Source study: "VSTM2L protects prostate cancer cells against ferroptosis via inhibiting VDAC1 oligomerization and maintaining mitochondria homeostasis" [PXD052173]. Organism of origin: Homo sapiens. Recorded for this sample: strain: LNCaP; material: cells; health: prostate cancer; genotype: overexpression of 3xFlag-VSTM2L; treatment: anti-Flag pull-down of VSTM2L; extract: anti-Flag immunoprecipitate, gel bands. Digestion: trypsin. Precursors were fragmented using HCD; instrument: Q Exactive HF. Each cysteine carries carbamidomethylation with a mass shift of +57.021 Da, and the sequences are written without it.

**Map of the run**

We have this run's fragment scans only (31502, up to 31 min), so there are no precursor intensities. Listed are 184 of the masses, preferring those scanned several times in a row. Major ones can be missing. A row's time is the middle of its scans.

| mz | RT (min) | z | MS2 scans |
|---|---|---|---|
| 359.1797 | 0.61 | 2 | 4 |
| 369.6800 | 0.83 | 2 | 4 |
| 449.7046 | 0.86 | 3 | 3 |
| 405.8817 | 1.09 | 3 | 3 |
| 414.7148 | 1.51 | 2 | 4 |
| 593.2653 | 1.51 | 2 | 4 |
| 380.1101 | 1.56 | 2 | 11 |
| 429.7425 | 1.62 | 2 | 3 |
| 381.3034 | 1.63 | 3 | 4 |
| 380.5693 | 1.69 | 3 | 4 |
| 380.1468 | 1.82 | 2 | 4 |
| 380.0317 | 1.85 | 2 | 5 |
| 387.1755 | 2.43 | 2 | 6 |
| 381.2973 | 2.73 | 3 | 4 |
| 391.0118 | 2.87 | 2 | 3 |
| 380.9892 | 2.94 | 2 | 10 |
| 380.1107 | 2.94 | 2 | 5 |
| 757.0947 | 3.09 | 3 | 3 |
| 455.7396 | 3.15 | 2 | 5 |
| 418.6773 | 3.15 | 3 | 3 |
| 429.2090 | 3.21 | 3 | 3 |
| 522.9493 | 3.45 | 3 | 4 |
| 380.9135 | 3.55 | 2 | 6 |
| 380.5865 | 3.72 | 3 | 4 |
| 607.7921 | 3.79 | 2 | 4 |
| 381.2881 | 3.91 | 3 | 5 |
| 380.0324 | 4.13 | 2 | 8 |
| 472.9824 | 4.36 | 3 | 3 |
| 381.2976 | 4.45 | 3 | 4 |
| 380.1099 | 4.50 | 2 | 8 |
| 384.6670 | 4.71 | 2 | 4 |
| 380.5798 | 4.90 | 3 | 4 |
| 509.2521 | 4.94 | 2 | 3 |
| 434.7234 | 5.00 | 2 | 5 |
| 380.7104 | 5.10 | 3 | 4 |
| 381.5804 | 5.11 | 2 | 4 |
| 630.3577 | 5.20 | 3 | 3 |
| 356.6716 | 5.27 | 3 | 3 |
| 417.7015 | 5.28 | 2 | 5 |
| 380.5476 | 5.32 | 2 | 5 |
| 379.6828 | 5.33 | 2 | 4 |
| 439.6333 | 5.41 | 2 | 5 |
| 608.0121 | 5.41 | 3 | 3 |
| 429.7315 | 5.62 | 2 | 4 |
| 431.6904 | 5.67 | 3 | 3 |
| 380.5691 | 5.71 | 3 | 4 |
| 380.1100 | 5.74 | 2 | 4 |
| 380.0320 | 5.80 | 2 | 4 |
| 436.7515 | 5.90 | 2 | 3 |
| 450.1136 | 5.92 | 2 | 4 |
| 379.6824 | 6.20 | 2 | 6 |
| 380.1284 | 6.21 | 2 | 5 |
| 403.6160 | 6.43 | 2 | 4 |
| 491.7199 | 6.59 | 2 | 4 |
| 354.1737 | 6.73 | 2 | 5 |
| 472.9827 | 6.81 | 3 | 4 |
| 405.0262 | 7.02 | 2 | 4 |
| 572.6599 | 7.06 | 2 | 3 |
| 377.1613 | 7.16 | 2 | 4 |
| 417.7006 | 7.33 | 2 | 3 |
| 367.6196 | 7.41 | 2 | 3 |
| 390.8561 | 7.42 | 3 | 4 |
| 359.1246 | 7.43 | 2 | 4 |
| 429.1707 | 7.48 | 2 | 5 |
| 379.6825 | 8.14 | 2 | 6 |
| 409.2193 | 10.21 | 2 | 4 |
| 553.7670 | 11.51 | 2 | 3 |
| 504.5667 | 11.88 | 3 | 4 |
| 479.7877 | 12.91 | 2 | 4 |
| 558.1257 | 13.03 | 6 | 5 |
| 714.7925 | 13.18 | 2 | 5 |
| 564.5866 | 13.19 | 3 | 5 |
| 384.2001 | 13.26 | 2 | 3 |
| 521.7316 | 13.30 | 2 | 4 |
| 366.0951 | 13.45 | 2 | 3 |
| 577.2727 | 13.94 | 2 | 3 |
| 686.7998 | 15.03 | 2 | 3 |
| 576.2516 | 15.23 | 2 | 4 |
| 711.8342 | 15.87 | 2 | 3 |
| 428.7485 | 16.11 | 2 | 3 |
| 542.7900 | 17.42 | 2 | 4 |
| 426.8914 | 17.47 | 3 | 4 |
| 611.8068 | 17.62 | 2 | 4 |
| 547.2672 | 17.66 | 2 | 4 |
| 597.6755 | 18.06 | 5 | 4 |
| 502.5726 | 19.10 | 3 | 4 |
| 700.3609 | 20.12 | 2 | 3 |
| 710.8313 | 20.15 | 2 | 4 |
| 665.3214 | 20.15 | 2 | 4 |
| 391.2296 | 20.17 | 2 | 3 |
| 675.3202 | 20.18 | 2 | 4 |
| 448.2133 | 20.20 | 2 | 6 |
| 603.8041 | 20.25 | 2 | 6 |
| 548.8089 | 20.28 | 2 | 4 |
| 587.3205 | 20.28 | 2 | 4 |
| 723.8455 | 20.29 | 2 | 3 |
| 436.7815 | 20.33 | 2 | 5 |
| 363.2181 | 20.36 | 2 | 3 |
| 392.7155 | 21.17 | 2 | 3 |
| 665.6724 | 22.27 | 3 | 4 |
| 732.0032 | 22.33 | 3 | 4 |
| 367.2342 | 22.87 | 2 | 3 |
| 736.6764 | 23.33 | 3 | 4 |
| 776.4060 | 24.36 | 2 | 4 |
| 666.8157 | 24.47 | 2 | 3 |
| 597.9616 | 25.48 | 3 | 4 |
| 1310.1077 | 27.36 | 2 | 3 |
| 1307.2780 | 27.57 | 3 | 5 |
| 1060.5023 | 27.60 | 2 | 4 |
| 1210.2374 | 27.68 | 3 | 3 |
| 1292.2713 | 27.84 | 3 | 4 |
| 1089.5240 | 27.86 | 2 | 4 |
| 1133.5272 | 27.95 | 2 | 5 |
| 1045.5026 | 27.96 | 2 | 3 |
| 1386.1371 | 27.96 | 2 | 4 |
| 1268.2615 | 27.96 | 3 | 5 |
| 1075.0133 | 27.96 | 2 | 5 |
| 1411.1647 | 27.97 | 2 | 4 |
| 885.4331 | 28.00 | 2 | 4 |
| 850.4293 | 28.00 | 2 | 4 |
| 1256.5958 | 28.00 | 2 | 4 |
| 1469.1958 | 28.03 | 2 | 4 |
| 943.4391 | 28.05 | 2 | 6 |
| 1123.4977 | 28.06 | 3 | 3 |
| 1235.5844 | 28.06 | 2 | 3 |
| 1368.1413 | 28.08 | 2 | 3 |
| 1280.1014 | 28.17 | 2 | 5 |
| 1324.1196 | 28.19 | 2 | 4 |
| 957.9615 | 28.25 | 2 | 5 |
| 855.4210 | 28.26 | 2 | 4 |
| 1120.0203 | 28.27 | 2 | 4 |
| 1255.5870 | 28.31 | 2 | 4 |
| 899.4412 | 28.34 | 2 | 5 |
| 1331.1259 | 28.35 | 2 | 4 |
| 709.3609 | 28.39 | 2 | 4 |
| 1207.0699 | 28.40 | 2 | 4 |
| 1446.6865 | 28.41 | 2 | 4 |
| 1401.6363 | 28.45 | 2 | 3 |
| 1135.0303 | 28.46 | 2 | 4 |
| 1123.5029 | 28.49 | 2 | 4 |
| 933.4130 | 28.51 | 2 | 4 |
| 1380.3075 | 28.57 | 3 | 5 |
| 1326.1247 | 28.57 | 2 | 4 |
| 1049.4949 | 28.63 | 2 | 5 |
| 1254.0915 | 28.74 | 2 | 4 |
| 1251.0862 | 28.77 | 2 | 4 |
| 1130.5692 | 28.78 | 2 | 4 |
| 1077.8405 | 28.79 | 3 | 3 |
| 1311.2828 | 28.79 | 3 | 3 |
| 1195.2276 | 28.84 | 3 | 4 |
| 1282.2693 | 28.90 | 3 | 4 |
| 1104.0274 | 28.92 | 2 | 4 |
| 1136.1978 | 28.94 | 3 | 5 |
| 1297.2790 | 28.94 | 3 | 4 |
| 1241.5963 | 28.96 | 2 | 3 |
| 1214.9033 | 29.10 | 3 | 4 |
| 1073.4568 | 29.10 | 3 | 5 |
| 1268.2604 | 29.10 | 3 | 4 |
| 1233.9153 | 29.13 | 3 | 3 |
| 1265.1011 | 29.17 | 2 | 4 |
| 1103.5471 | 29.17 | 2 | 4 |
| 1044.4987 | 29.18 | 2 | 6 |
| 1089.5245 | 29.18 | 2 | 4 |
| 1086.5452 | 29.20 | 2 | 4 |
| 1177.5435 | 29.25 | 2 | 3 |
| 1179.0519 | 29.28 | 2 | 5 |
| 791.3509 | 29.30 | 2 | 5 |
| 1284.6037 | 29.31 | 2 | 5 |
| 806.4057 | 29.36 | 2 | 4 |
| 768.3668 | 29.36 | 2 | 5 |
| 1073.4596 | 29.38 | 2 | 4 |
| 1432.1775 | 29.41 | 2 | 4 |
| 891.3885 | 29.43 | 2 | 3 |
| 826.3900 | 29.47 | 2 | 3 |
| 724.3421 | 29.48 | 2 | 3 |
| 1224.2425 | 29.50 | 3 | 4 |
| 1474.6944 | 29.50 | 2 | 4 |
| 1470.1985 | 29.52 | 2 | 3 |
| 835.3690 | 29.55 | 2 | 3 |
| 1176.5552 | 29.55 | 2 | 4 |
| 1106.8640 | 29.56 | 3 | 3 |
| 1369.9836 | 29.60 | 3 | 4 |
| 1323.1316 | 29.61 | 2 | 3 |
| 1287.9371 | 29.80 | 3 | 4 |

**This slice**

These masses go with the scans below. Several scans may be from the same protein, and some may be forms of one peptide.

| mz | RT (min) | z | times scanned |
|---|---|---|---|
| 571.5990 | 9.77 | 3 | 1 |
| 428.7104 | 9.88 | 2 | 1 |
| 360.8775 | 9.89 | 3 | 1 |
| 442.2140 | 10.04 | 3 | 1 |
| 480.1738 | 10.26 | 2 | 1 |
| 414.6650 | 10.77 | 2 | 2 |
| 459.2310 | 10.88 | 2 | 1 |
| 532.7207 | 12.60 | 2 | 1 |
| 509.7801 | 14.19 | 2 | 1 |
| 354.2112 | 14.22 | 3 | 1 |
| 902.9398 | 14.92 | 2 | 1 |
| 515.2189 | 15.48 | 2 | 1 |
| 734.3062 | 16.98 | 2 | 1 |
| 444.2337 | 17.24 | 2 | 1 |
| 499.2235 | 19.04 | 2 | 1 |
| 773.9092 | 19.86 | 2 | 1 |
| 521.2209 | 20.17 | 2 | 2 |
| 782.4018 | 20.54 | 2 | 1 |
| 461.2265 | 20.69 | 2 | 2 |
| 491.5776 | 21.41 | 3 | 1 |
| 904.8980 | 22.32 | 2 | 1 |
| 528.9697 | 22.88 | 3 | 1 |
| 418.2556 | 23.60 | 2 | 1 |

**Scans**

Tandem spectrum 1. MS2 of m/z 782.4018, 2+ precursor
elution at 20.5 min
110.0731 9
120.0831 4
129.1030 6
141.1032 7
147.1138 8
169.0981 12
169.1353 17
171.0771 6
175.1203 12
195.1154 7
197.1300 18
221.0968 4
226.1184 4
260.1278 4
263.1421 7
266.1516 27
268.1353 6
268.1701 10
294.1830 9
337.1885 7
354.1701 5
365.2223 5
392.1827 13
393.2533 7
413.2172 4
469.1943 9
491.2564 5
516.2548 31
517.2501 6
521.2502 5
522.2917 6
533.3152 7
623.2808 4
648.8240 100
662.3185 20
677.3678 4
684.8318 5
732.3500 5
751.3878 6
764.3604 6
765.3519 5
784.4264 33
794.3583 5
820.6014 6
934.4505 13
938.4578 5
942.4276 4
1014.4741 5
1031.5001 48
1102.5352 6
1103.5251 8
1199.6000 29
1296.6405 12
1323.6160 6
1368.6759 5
Best candidate: PVAPPAPPSSSQLCR, probability 99%
Protein: a variant or close relative of Zinc finger CCCH domain-containing protein 14 (ZC3H14, Q6PJT7)
Peak annotations:
141.10,internal AP-CO
169.10,internal AP
169.14,a2
175.12,y1
195.12,internal PP
197.13,b2
266.15,internal APP
268.17,b3
337.19,internal APPA
365.22,b4
516.25,y9^2
533.32,b6
648.82,y12^2
732.35,y6-H2O
934.45,y8
1014.47,y9-NH3
1031.50,y9
1102.54,y10
1199.60,y11
1296.64,y12

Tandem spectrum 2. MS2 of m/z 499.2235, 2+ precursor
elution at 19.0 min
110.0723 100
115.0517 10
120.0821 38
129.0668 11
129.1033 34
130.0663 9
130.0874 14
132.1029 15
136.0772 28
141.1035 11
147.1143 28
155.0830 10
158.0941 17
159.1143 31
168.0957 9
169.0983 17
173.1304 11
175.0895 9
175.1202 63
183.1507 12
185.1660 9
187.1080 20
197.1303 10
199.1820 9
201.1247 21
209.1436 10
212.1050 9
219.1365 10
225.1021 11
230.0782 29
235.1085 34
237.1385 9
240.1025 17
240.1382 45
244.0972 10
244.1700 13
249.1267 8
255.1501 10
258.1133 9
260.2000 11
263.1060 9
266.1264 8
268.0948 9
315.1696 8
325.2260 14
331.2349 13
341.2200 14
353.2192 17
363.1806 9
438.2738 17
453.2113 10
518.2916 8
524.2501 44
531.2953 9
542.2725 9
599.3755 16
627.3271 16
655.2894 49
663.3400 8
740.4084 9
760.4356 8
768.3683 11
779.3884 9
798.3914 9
Best candidate: GGDLMAYDR, probability 99%
Protein: Heterogeneous nuclear ribonucleoprotein K (HNRNPK, P61978)
Peak annotations:
115.05,b2
136.08,immonium Y
158.09,y1-NH3
175.12,y1
230.08,b3
453.21,y3
524.25,y4
655.29,y5
768.37,y6

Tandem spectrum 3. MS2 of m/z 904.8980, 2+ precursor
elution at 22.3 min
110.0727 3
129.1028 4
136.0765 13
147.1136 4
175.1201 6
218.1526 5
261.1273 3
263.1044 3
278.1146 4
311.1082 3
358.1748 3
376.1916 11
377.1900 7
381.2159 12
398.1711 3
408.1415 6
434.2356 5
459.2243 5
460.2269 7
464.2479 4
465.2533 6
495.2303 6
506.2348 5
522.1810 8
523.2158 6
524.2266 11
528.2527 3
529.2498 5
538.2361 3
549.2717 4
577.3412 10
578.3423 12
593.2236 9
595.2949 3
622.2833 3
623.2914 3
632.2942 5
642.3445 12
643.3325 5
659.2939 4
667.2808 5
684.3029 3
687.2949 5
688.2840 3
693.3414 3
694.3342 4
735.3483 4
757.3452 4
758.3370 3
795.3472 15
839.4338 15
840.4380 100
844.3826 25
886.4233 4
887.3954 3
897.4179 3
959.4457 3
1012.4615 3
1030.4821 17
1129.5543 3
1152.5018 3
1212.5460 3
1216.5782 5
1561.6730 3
Best candidate: (fo)-TDYNASVSVPDSSGPER, probability 90%
Protein: Heterogeneous nuclear ribonucleoprotein K (HNRNPK, P61978)
Peak annotations:
136.08,immonium Y
175.12,y1
408.14,b3
522.18,b4
593.22,b5
632.29,y6
844.38,y8
1012.46,y10-H2O
1030.48,y10
1129.55,y11
1216.58,y12

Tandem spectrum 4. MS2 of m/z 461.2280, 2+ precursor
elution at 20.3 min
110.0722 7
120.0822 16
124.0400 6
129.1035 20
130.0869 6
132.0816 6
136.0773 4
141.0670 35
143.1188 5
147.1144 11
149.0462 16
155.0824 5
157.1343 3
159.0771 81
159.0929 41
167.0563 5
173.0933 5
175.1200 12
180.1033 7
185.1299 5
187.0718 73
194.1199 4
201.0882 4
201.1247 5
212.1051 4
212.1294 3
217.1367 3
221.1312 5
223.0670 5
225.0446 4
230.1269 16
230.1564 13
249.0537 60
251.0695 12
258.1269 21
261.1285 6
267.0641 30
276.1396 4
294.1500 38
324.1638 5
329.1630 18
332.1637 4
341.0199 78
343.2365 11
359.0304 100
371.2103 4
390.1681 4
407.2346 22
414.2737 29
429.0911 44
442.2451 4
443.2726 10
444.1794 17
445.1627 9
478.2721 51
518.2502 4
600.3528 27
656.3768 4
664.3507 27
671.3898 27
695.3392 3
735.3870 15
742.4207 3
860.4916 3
Best candidate: GEAWALM(ox)K, probability 99%
Protein: Spondin-2 (SPON2, Q9BUD6)
Peak annotations:
129.10,y1-H2O
130.09,y1-NH3
147.11,y1
159.08,a2
159.09,immonium W
187.07,b2
276.14,y2-H2O
294.15,y2
324.16,y5-NH3^2
329.16,internal AWA
332.16,internal ALM(ox)
343.24,y3-CH4SO
371.21,internal WAL
407.23,y3
414.27,y4-CH4SO
442.25,internal AWAL
478.27,y4
600.35,y5-CH4SO
664.35,y5
671.39,y6-CH4SO
735.39,y6

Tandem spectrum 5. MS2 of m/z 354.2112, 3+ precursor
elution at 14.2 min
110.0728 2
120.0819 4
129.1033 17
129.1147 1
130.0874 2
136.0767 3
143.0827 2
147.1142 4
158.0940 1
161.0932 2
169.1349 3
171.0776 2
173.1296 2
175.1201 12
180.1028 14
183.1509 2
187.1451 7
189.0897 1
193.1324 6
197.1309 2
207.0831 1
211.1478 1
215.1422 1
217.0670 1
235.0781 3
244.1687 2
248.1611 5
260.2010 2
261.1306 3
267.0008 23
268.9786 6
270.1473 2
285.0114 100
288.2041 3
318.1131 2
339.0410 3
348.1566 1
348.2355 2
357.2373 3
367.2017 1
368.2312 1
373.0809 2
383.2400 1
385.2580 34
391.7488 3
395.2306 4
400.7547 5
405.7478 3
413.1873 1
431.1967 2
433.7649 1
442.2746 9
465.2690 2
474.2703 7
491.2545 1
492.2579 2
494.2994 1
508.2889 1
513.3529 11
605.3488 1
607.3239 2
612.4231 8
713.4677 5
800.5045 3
Best candidate: LM(ox)STVKPLR, probability 99%
Protein: Zinc finger CCCH domain-containing protein 14 (ZC3H14, Q6PJT7)
Peak annotations:
129.11,immonium R
158.09,y1-NH3
175.12,y1
193.13,y3^2
197.13,b2-CH4SO
261.13,b2
288.20,y2
348.16,b3
348.24,y6-H2O^2
357.24,y6^2
368.23,y3-NH3
385.26,y3
391.75,y7-H2O^2
400.75,y7^2
431.20,b4-H2O
442.27,y8-CH4SO^2
465.27,y8-H2O^2
474.27,y8^2
513.35,y4
612.42,y5
713.47,y6
800.50,y7

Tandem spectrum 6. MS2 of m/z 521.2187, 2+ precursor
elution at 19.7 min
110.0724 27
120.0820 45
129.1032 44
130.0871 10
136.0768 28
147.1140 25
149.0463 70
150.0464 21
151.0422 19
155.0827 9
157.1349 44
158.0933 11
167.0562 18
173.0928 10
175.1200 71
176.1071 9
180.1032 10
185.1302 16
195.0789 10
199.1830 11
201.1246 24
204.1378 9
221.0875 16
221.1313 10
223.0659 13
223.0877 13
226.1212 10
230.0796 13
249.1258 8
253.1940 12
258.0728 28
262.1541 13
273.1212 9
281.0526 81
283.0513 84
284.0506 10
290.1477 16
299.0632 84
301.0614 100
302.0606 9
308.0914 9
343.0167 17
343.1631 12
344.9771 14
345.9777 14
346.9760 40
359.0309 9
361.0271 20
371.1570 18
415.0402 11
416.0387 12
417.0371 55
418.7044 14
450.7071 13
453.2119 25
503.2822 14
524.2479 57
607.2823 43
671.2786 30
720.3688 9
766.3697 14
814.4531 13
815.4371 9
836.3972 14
Relative to scan 2, the neutral mass is about 43.99 Da heavier. Recurring here: that scan's y1, y3 and y4.
Best candidate: (fo)-GGDLM(ox)AYDR, probability 85%
Protein: Heterogeneous nuclear ribonucleoprotein K (HNRNPK, P61978)
Peak annotations:
136.08,immonium Y
158.09,y1-NH3
175.12,y1
230.08,a3
258.07,b3
273.12,y2-NH3
290.15,y2
343.16,a4
371.16,b4
453.21,y3
524.25,y4
607.28,y5-CH4SO
671.28,y5
720.37,y6-CH4SO
766.37,y6-H2O

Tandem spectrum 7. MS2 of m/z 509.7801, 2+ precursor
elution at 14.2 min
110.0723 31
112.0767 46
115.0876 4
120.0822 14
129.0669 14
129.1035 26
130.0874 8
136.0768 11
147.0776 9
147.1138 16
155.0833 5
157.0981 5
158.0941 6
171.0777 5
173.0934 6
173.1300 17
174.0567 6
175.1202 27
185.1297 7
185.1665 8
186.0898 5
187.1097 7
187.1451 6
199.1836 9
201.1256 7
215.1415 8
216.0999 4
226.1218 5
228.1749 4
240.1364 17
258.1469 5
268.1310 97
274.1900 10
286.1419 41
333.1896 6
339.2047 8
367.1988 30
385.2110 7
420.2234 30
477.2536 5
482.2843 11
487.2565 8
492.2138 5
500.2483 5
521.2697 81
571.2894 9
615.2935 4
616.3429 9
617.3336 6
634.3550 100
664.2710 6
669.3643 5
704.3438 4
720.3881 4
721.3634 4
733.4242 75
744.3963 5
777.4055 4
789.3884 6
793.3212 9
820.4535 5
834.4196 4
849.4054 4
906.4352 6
Best candidate: K(fo)EVLNM(ox)LK, probability 65%; else (fo)-KEVLNM(ox)LK, probability 25%
Protein: Golgi apparatus protein 1 (GLG1, Q92896)
Peak annotations for the first candidate:
129.10,a1
130.09,y1-NH3
147.11,y1
258.15,a2
268.13,b2-H2O
286.14,b2
367.20,b3-H2O
385.21,b3
521.27,y4
617.33,y5-NH3
634.36,y5
733.42,y6

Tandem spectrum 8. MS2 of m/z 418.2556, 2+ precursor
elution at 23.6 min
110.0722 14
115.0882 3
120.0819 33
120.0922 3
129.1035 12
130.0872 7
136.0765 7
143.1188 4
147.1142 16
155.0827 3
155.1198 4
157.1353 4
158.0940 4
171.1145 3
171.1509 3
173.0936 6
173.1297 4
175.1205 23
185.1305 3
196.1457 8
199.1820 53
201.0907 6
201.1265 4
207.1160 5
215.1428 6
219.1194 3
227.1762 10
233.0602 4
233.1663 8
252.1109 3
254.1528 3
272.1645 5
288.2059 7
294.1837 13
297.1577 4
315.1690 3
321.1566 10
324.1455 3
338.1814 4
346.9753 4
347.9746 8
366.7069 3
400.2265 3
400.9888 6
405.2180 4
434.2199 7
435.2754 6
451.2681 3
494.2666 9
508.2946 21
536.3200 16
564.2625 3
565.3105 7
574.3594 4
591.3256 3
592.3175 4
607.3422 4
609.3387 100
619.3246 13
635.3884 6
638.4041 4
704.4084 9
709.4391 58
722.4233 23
Best candidate: LLTGLYR, probability 95%
Protein: Signal recognition particle receptor subunit beta (SRPRB, Q9Y5M8)
Peak annotations:
136.08,immonium Y
143.12,internal GL-CO
158.09,y1-NH3
171.11,internal GL
175.12,y1
199.18,a2
227.18,b2
254.15,internal LTG-H2O
272.16,internal LTG
321.16,y2-NH3
338.18,y2
451.27,y3
508.29,y4
591.33,y5-H2O
592.32,y5-NH3
609.34,y5
704.41,y6-H2O
722.42,y6

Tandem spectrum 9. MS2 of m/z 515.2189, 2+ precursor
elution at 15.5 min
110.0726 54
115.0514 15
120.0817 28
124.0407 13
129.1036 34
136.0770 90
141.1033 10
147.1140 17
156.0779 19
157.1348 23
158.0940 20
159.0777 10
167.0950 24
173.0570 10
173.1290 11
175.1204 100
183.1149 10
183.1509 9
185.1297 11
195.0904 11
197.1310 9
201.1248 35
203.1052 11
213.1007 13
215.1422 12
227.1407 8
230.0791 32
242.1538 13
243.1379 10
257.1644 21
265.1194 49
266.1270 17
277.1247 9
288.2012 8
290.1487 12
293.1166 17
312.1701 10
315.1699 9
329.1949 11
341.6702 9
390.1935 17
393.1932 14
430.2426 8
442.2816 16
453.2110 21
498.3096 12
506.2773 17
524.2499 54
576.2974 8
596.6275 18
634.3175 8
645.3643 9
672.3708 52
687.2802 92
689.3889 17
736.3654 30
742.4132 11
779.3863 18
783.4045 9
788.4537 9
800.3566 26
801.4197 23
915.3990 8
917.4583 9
Against scan 2, this peptide measures about 31.99 Da heavier. The peaks in common include scan 2's b2, b3, y1, y3 and y4. Moved by the same mass: scan 2's y5 to 687.28, y6 to 800.36.
Best candidate: GGDLM(diox)AYDR, probability 90%
Protein: Heterogeneous nuclear ribonucleoprotein K (HNRNPK, P61978)
Peak annotations:
115.05,b2
136.08,immonium Y
158.09,y1-NH3
175.12,y1
230.08,b3
290.15,y2
453.21,y3
524.25,y4
687.28,y5
800.36,y6
915.40,y7

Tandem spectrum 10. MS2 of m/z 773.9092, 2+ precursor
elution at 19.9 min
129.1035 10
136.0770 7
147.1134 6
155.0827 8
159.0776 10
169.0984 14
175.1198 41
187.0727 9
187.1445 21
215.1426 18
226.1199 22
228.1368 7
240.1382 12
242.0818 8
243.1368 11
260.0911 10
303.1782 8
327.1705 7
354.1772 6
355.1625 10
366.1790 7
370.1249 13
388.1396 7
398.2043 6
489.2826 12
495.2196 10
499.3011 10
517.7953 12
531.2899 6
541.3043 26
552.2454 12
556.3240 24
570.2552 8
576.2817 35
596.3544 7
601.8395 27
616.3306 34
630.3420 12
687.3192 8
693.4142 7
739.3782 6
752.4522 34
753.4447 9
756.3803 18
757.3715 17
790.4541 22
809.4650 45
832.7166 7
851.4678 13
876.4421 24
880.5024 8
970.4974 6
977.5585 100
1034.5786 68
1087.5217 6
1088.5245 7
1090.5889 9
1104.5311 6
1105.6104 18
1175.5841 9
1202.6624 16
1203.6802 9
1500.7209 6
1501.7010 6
Best candidate: GETGPAGPAGPVGPVGAR, probability 90%
Protein: Collagen alpha-1(I) chain (COL1A1, P02452)
Peak annotations:
155.08,internal GP
159.08,a2
169.10,internal PA
175.12,y1
187.07,b2
226.12,internal GPA
228.14,internal VGA
303.18,y3
327.17,internal TGPA
489.28,y11^2
495.22,b6-H2O
499.30,y5
517.80,y12^2
552.25,b7-H2O
556.32,y6
570.26,b7
601.84,y14^2
630.34,y15^2
752.45,y8
809.47,y9
880.50,y10
977.56,y11
1034.58,y12
1105.61,y13
1202.66,y14

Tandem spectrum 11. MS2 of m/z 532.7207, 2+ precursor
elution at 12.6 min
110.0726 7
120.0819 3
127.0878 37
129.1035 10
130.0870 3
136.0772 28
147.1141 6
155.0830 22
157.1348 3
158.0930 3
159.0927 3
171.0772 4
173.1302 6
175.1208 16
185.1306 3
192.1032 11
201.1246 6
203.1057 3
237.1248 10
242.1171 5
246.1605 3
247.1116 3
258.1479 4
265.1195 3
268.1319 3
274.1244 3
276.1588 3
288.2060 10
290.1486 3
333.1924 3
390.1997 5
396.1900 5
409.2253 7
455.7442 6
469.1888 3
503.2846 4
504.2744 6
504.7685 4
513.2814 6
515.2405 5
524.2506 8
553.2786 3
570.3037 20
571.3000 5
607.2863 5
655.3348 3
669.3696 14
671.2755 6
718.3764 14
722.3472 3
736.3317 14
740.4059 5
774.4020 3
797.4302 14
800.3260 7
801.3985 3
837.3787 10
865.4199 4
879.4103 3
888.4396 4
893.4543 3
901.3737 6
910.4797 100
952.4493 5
Best candidate: YTEM(ox)DYAR, probability 99%
Protein: mRNA turnover protein 4 homolog (MRTO4, Q9UKD2)
Peak annotations:
136.08,immonium Y
158.09,y1-NH3
175.12,y1
237.12,a2
246.16,y2
247.11,b2-H2O
265.12,b2
409.23,y3
524.25,y4
607.29,y5-CH4SO
671.28,y5
736.33,y6-CH4SO
800.33,y6
837.38,y7-CH4SO
901.37,y7

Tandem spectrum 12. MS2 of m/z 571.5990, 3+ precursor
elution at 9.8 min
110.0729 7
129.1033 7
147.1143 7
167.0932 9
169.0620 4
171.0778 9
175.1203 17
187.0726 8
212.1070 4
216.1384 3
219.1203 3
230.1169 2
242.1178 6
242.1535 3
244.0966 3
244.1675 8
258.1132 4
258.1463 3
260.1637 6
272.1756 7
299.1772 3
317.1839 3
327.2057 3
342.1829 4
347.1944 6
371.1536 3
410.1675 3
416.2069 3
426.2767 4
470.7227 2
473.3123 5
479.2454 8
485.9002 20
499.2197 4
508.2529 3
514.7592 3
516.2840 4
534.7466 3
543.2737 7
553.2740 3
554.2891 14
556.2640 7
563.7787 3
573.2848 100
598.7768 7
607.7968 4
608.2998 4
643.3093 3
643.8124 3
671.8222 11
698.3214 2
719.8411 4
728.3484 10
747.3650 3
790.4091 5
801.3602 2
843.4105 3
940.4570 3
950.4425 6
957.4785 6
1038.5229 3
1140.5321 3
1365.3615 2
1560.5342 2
Best candidate: EGAP(ox)GAEGSPGRDGSPGAK, probability 90%
Protein: Collagen alpha-1(I) chain (COL1A1, P02452)
Peak annotations:
129.10,y1-H2O
147.11,y1
169.06,b2-H2O
187.07,b2
230.12,a3
258.11,b3
258.15,y3-NH3
371.15,b4
410.17,b5-H2O
485.90,y16^3
499.22,b6
514.76,y11^2
516.28,y6
534.75,y12-NH3^2
543.27,y12^2
598.78,y13-H2O^2
607.80,y13^2
608.30,y13^2+i
643.31,y14^2
643.81,y14^2+i
671.82,y15^2
719.84,y16-NH3^2
728.35,y16^2

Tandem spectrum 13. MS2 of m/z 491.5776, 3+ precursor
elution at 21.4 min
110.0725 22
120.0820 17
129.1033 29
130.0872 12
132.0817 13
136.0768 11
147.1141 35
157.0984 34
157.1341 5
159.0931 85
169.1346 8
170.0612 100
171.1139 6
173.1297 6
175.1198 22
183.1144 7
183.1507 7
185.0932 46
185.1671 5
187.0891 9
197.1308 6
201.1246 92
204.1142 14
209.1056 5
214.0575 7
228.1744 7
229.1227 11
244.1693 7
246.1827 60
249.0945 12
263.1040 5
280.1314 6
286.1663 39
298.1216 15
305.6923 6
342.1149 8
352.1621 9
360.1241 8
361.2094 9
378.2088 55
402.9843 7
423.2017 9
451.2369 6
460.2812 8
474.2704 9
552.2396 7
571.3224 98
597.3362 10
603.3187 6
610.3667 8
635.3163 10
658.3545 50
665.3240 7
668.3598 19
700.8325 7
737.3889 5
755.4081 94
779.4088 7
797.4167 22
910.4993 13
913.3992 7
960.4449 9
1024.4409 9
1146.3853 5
Best candidate: WQTM(ox)IEAHVDVK, probability 99%
Protein: Small ribosomal subunit protein eS1 (RPS3A, P61247)
Peak annotations:
110.07,immonium H
129.10,y1-H2O
130.09,y1-NH3
147.11,y1
159.09,immonium W
246.18,y2
298.12,b2-NH3
352.16,internal HVD
361.21,y3
423.20,internal AHVD
460.28,y4
597.34,y5
635.32,y11-NH3^2
779.41,y7-H2O
797.42,y7
910.50,y8

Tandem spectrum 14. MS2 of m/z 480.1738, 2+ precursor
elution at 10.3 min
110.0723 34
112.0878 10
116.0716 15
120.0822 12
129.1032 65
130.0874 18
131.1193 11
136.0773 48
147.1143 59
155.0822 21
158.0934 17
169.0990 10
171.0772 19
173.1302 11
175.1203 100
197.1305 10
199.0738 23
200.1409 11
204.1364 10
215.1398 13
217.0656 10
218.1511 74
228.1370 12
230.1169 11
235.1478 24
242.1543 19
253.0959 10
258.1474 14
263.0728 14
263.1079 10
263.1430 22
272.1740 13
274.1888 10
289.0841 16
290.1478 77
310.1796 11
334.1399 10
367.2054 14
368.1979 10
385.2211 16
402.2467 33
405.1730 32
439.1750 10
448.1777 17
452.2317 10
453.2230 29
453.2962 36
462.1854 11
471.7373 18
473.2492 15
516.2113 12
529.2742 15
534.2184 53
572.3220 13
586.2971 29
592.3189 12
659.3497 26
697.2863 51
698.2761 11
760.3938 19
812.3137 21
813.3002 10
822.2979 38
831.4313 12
Best candidate: M(ox)DYEDDR, probability 99%
Protein: Matrin-3 (MATR3, P43243)
Peak annotations:
112.09,immonium R-NH3
136.08,immonium Y
158.09,y1-NH3
175.12,y1
199.07,b2-CH4SO
263.07,b2
290.15,y2
405.17,y3
448.18,precursor-CH4SO^2
516.21,y4-H2O
534.22,y4
697.29,y5
812.31,y6

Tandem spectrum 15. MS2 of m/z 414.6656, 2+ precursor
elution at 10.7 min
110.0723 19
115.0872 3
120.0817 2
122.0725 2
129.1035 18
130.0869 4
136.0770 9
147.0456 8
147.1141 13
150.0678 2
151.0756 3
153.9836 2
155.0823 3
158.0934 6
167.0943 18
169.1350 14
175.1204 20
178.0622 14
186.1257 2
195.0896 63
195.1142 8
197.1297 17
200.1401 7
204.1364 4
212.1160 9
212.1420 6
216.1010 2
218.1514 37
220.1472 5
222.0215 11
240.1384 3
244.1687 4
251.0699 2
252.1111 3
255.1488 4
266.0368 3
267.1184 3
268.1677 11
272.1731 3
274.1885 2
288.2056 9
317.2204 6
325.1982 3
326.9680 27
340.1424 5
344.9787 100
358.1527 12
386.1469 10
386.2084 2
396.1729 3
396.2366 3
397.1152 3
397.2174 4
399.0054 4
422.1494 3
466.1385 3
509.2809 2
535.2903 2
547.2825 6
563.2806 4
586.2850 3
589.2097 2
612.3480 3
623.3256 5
Best candidate: unassigned

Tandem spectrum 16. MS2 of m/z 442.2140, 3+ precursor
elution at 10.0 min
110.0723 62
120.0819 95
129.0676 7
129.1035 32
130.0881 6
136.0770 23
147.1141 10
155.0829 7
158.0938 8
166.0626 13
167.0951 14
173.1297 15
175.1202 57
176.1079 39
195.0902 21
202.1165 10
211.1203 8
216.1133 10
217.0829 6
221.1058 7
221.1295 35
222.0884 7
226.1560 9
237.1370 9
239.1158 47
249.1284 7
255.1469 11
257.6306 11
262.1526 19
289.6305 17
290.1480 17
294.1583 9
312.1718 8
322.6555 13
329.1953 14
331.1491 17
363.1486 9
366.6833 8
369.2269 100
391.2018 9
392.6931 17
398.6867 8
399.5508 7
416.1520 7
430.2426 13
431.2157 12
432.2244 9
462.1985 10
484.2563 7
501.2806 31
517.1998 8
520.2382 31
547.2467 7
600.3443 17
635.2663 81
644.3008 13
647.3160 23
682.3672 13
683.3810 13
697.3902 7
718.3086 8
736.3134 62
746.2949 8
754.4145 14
Best candidate: HGVHM(ox)M(ox)VATPGR, probability 99%
Protein: Probable ATP-dependent RNA helicase DDX41 (DDX41, Q9UJV9)
Peak annotations:
110.07,immonium H
158.09,y1-NH3
167.10,a2
175.12,y1
195.09,b2
216.11,b4^2
289.63,b5^2
294.16,b3
312.17,y3-NH3
329.20,y3
363.15,b6^2
430.24,y4
431.22,b4
484.26,y5-NH3
501.28,y5
547.25,b10^2
600.34,y6

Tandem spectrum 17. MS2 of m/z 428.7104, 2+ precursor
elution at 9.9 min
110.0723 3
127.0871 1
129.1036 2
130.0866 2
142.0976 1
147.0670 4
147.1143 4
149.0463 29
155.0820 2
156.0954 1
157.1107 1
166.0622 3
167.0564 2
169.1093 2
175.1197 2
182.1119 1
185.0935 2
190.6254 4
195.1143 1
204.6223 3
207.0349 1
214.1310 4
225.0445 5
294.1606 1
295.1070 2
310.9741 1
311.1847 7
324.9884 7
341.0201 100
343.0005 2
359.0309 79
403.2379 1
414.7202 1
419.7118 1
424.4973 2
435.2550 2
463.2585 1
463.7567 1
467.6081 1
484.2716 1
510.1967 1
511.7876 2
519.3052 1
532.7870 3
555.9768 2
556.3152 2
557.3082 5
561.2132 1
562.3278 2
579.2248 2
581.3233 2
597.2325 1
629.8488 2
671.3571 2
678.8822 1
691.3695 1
Best candidate: (fo)-HESGASIK, probability 40%
Protein: Heterogeneous nuclear ribonucleoprotein K (HNRNPK, P61978), if the peptide is right
Peak annotations:
110.07,immonium H
129.10,y1-H2O
130.09,y1-NH3
147.11,y1
166.06,b1
295.11,b2
419.71,precursor-H2O^2
510.20,b5
562.33,y6
579.22,b6-H2O
597.23,b6
691.37,y7

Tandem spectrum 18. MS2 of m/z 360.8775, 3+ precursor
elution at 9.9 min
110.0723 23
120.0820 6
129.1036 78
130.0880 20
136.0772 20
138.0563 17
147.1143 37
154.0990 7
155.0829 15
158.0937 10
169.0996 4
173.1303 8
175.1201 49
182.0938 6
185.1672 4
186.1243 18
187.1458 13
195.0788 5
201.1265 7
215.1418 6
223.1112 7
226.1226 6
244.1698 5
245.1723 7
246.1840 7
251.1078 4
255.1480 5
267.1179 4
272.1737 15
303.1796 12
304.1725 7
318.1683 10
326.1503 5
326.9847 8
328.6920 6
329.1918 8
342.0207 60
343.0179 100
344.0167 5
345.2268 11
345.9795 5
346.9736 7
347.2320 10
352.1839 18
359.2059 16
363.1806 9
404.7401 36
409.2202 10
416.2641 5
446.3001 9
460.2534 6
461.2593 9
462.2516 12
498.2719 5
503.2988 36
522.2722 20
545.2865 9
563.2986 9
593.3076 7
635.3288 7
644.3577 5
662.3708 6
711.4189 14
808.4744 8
Best candidate: GKSPAHLKDK, probability 90%
Protein: Rho guanine nucleotide exchange factor 18 (ARHGEF18, Q6ZSZ5)
Peak annotations:
110.07,immonium H
129.10,y1-H2O
130.09,y1-NH3
147.11,y1
169.10,b2-NH3
186.12,b2
255.15,b3-H2O
404.74,y7^2
503.30,y9-H2O^2
662.37,internal PAHLKD
711.42,y6
808.47,y7

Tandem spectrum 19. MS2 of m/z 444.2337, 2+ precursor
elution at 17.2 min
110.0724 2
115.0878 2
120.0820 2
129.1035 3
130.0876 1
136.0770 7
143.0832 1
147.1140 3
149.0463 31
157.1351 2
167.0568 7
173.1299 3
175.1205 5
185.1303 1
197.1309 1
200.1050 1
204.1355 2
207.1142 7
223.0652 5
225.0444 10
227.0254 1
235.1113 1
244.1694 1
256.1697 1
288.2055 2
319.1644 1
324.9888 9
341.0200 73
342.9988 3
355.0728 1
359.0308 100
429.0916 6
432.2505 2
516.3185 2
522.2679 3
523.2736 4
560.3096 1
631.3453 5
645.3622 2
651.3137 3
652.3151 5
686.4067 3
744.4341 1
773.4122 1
Best candidate: NEQVEIR, probability 60%
Protein: Complement C3 (C3, P01024), if the peptide is right
Peak annotations:
175.12,y1
288.21,y2
516.32,y4
773.41,y6

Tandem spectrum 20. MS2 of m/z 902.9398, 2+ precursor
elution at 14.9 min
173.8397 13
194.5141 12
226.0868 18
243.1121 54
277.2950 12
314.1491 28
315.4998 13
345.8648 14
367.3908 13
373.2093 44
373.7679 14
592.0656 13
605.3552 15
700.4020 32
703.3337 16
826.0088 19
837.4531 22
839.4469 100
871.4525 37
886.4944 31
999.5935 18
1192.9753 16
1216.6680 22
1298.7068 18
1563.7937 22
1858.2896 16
Best candidate: NQAEM(ox)SELSVAQKPEK, probability 90%
Protein: a variant or close relative of Zinc finger CCCH domain-containing protein 14 (ZC3H14, Q6PJT7)
Peak annotations:
226.09,b2-NH3
243.11,b2
314.15,b3
373.21,y3
700.40,y6
886.49,y8
999.59,y9
1298.71,y12-CH4SO

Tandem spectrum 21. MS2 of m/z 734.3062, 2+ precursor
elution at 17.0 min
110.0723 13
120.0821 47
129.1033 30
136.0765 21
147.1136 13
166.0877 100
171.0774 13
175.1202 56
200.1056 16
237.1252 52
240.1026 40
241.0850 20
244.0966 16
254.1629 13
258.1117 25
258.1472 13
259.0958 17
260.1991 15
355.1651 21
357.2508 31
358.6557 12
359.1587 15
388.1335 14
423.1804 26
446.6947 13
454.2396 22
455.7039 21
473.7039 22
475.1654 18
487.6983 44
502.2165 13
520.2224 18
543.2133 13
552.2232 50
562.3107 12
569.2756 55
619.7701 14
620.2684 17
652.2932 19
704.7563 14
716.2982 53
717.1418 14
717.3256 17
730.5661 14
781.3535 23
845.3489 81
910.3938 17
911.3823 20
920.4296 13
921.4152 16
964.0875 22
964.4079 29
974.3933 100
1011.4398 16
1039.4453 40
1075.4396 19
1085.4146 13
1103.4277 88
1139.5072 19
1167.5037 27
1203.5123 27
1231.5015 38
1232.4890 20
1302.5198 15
Best candidate: RPAEDM(ox)EEEQAF, probability 99%
Protein: Heterogeneous nuclear ribonucleoprotein K (HNRNPK, P61978)
Peak annotations:
120.08,immonium F
166.09,y1
200.11,internal QA
237.13,y2
241.09,internal EE-H2O
254.16,b2
258.11,internal EQ
259.10,internal EE
358.66,b6^2
423.18,b7^2
454.24,b4
487.70,b8^2
543.21,b9-H2O^2
552.22,b9^2
569.28,b5
716.30,b6
781.35,b7-CH4SO
845.35,b7
910.39,b8-CH4SO
974.39,b8
1075.44,a9
1085.41,b9-H2O
1103.43,b9
1167.50,b10-CH4SO
1231.50,b10
1302.52,b11

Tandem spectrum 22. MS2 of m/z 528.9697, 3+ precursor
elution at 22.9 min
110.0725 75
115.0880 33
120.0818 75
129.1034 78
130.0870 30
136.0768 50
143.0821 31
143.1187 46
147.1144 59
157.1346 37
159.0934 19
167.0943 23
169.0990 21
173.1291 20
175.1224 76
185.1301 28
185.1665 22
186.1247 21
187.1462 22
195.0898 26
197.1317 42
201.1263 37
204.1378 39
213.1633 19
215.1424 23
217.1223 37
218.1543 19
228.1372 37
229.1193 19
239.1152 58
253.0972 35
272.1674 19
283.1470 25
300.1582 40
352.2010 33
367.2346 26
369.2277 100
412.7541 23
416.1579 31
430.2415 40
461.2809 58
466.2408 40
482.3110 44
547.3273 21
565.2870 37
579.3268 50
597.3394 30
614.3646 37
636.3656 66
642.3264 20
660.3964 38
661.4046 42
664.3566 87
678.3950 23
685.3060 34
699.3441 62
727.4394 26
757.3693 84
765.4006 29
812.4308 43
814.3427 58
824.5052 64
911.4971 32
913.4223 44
Best candidate: RHEAAVPPLAIPSAR, probability 99%
Protein: Zinc finger CCCH domain-containing protein 14 (ZC3H14, Q6PJT7)
Peak annotations:
110.07,immonium H
175.12,y1
239.12,b4-NH3^2
272.17,y5^2
283.15,b5^2
412.75,y8^2
430.24,y4
461.28,y9^2
565.29,b5
597.34,y6-NH3
614.36,y6
664.36,b6
824.51,y8

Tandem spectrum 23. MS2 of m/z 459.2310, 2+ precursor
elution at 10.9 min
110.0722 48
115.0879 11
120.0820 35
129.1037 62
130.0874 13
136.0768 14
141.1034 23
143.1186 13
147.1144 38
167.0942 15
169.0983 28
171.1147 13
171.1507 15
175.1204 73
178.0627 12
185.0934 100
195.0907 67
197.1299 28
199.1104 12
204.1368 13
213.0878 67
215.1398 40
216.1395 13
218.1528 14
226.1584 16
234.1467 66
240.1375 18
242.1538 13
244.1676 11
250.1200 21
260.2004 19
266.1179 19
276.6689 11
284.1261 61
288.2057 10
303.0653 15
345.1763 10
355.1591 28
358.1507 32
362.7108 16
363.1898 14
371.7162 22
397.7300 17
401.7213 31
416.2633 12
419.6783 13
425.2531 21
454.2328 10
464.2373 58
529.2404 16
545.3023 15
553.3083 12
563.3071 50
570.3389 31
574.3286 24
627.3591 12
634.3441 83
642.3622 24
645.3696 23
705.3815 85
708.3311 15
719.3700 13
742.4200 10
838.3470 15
Best candidate: DPAAVTESK, probability 99%
Protein: Signal peptide peptidase (HM13, Q8TCT9)
Peak annotations:
129.10,y1-H2O
130.09,y1-NH3
141.10,internal PA-CO
143.12,internal AV-CO
147.11,y1
169.10,internal PA
171.11,internal AV
185.09,a2
213.09,b2
234.15,y2
240.14,internal PAA
242.15,internal AAV
266.12,b3-H2O
284.13,b3
345.18,y3-H2O
355.16,b4
363.19,y3
401.72,y8^2
454.23,b5
464.24,y4
563.31,y5
634.34,y6
705.38,y7

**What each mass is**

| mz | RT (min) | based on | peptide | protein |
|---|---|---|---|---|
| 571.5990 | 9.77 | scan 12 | EGAP(ox)GAEGSPGRDGSPGAK | COL1A1 |
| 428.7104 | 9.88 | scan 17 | (fo)-HESGASIK (only a guess) | HNRNPK, if the peptide is right |
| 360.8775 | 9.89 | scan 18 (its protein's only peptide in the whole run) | GKSPAHLKDK | ARHGEF18 (rests on one peptide) |
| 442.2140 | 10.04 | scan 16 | HGVHM(ox)M(ox)VATPGR | DDX41 |
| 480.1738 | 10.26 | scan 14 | M(ox)DYEDDR | MATR3 |
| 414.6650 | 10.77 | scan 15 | no label | - |
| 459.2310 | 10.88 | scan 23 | DPAAVTESK | HM13 |
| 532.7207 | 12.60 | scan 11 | YTEM(ox)DYAR | MRTO4 |
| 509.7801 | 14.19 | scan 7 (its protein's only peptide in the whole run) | K(fo)EVLNM(ox)LK (site uncertain) | GLG1 (rests on one peptide) |
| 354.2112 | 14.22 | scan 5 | LM(ox)STVKPLR | ZC3H14 |
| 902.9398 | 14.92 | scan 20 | NQAEM(ox)SELSVAQKPEK | a variant or close relative of ZC3H14 |
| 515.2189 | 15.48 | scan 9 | GGDLM(diox)AYDR | HNRNPK |
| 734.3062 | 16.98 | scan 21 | RPAEDM(ox)EEEQAF | HNRNPK |
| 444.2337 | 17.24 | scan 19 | NEQVEIR (uncertain) | C3, if the peptide is right |
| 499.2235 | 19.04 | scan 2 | GGDLMAYDR | HNRNPK |
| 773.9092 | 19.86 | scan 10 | GETGPAGPAGPVGPVGAR | COL1A1 |
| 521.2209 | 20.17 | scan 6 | (fo)-GGDLM(ox)AYDR | HNRNPK |
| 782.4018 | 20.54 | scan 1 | PVAPPAPPSSSQLCR | a variant or close relative of ZC3H14 |
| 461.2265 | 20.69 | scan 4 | GEAWALM(ox)K | SPON2 |
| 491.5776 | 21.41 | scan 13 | WQTM(ox)IEAHVDVK | RPS3A |
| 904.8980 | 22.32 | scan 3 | (fo)-TDYNASVSVPDSSGPER | HNRNPK |
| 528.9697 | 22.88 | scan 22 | RHEAAVPPLAIPSAR | ZC3H14 |
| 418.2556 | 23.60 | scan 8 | LLTGLYR | SRPRB |

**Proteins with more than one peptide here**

- Scans 1, 5, 20 and 22: 4 peptides of Zinc finger CCCH domain-containing protein 14 (ZC3H14, Q6PJT7) or of its close relatives.
- Scans 2, 3, 6, 9 and 21: 3 peptides of Heterogeneous nuclear ribonucleoprotein K (HNRNPK, P61978). These scans cover residues 22-33, 70-86 and 317-325 of its 463 residues. Scan 17 may belong here too.
- Scans 10 and 12: 2 peptides of Collagen alpha-1(I) chain (COL1A1, P02452). These scans cover residues 1015-1033 and 1067-1084 of its 1464 residues.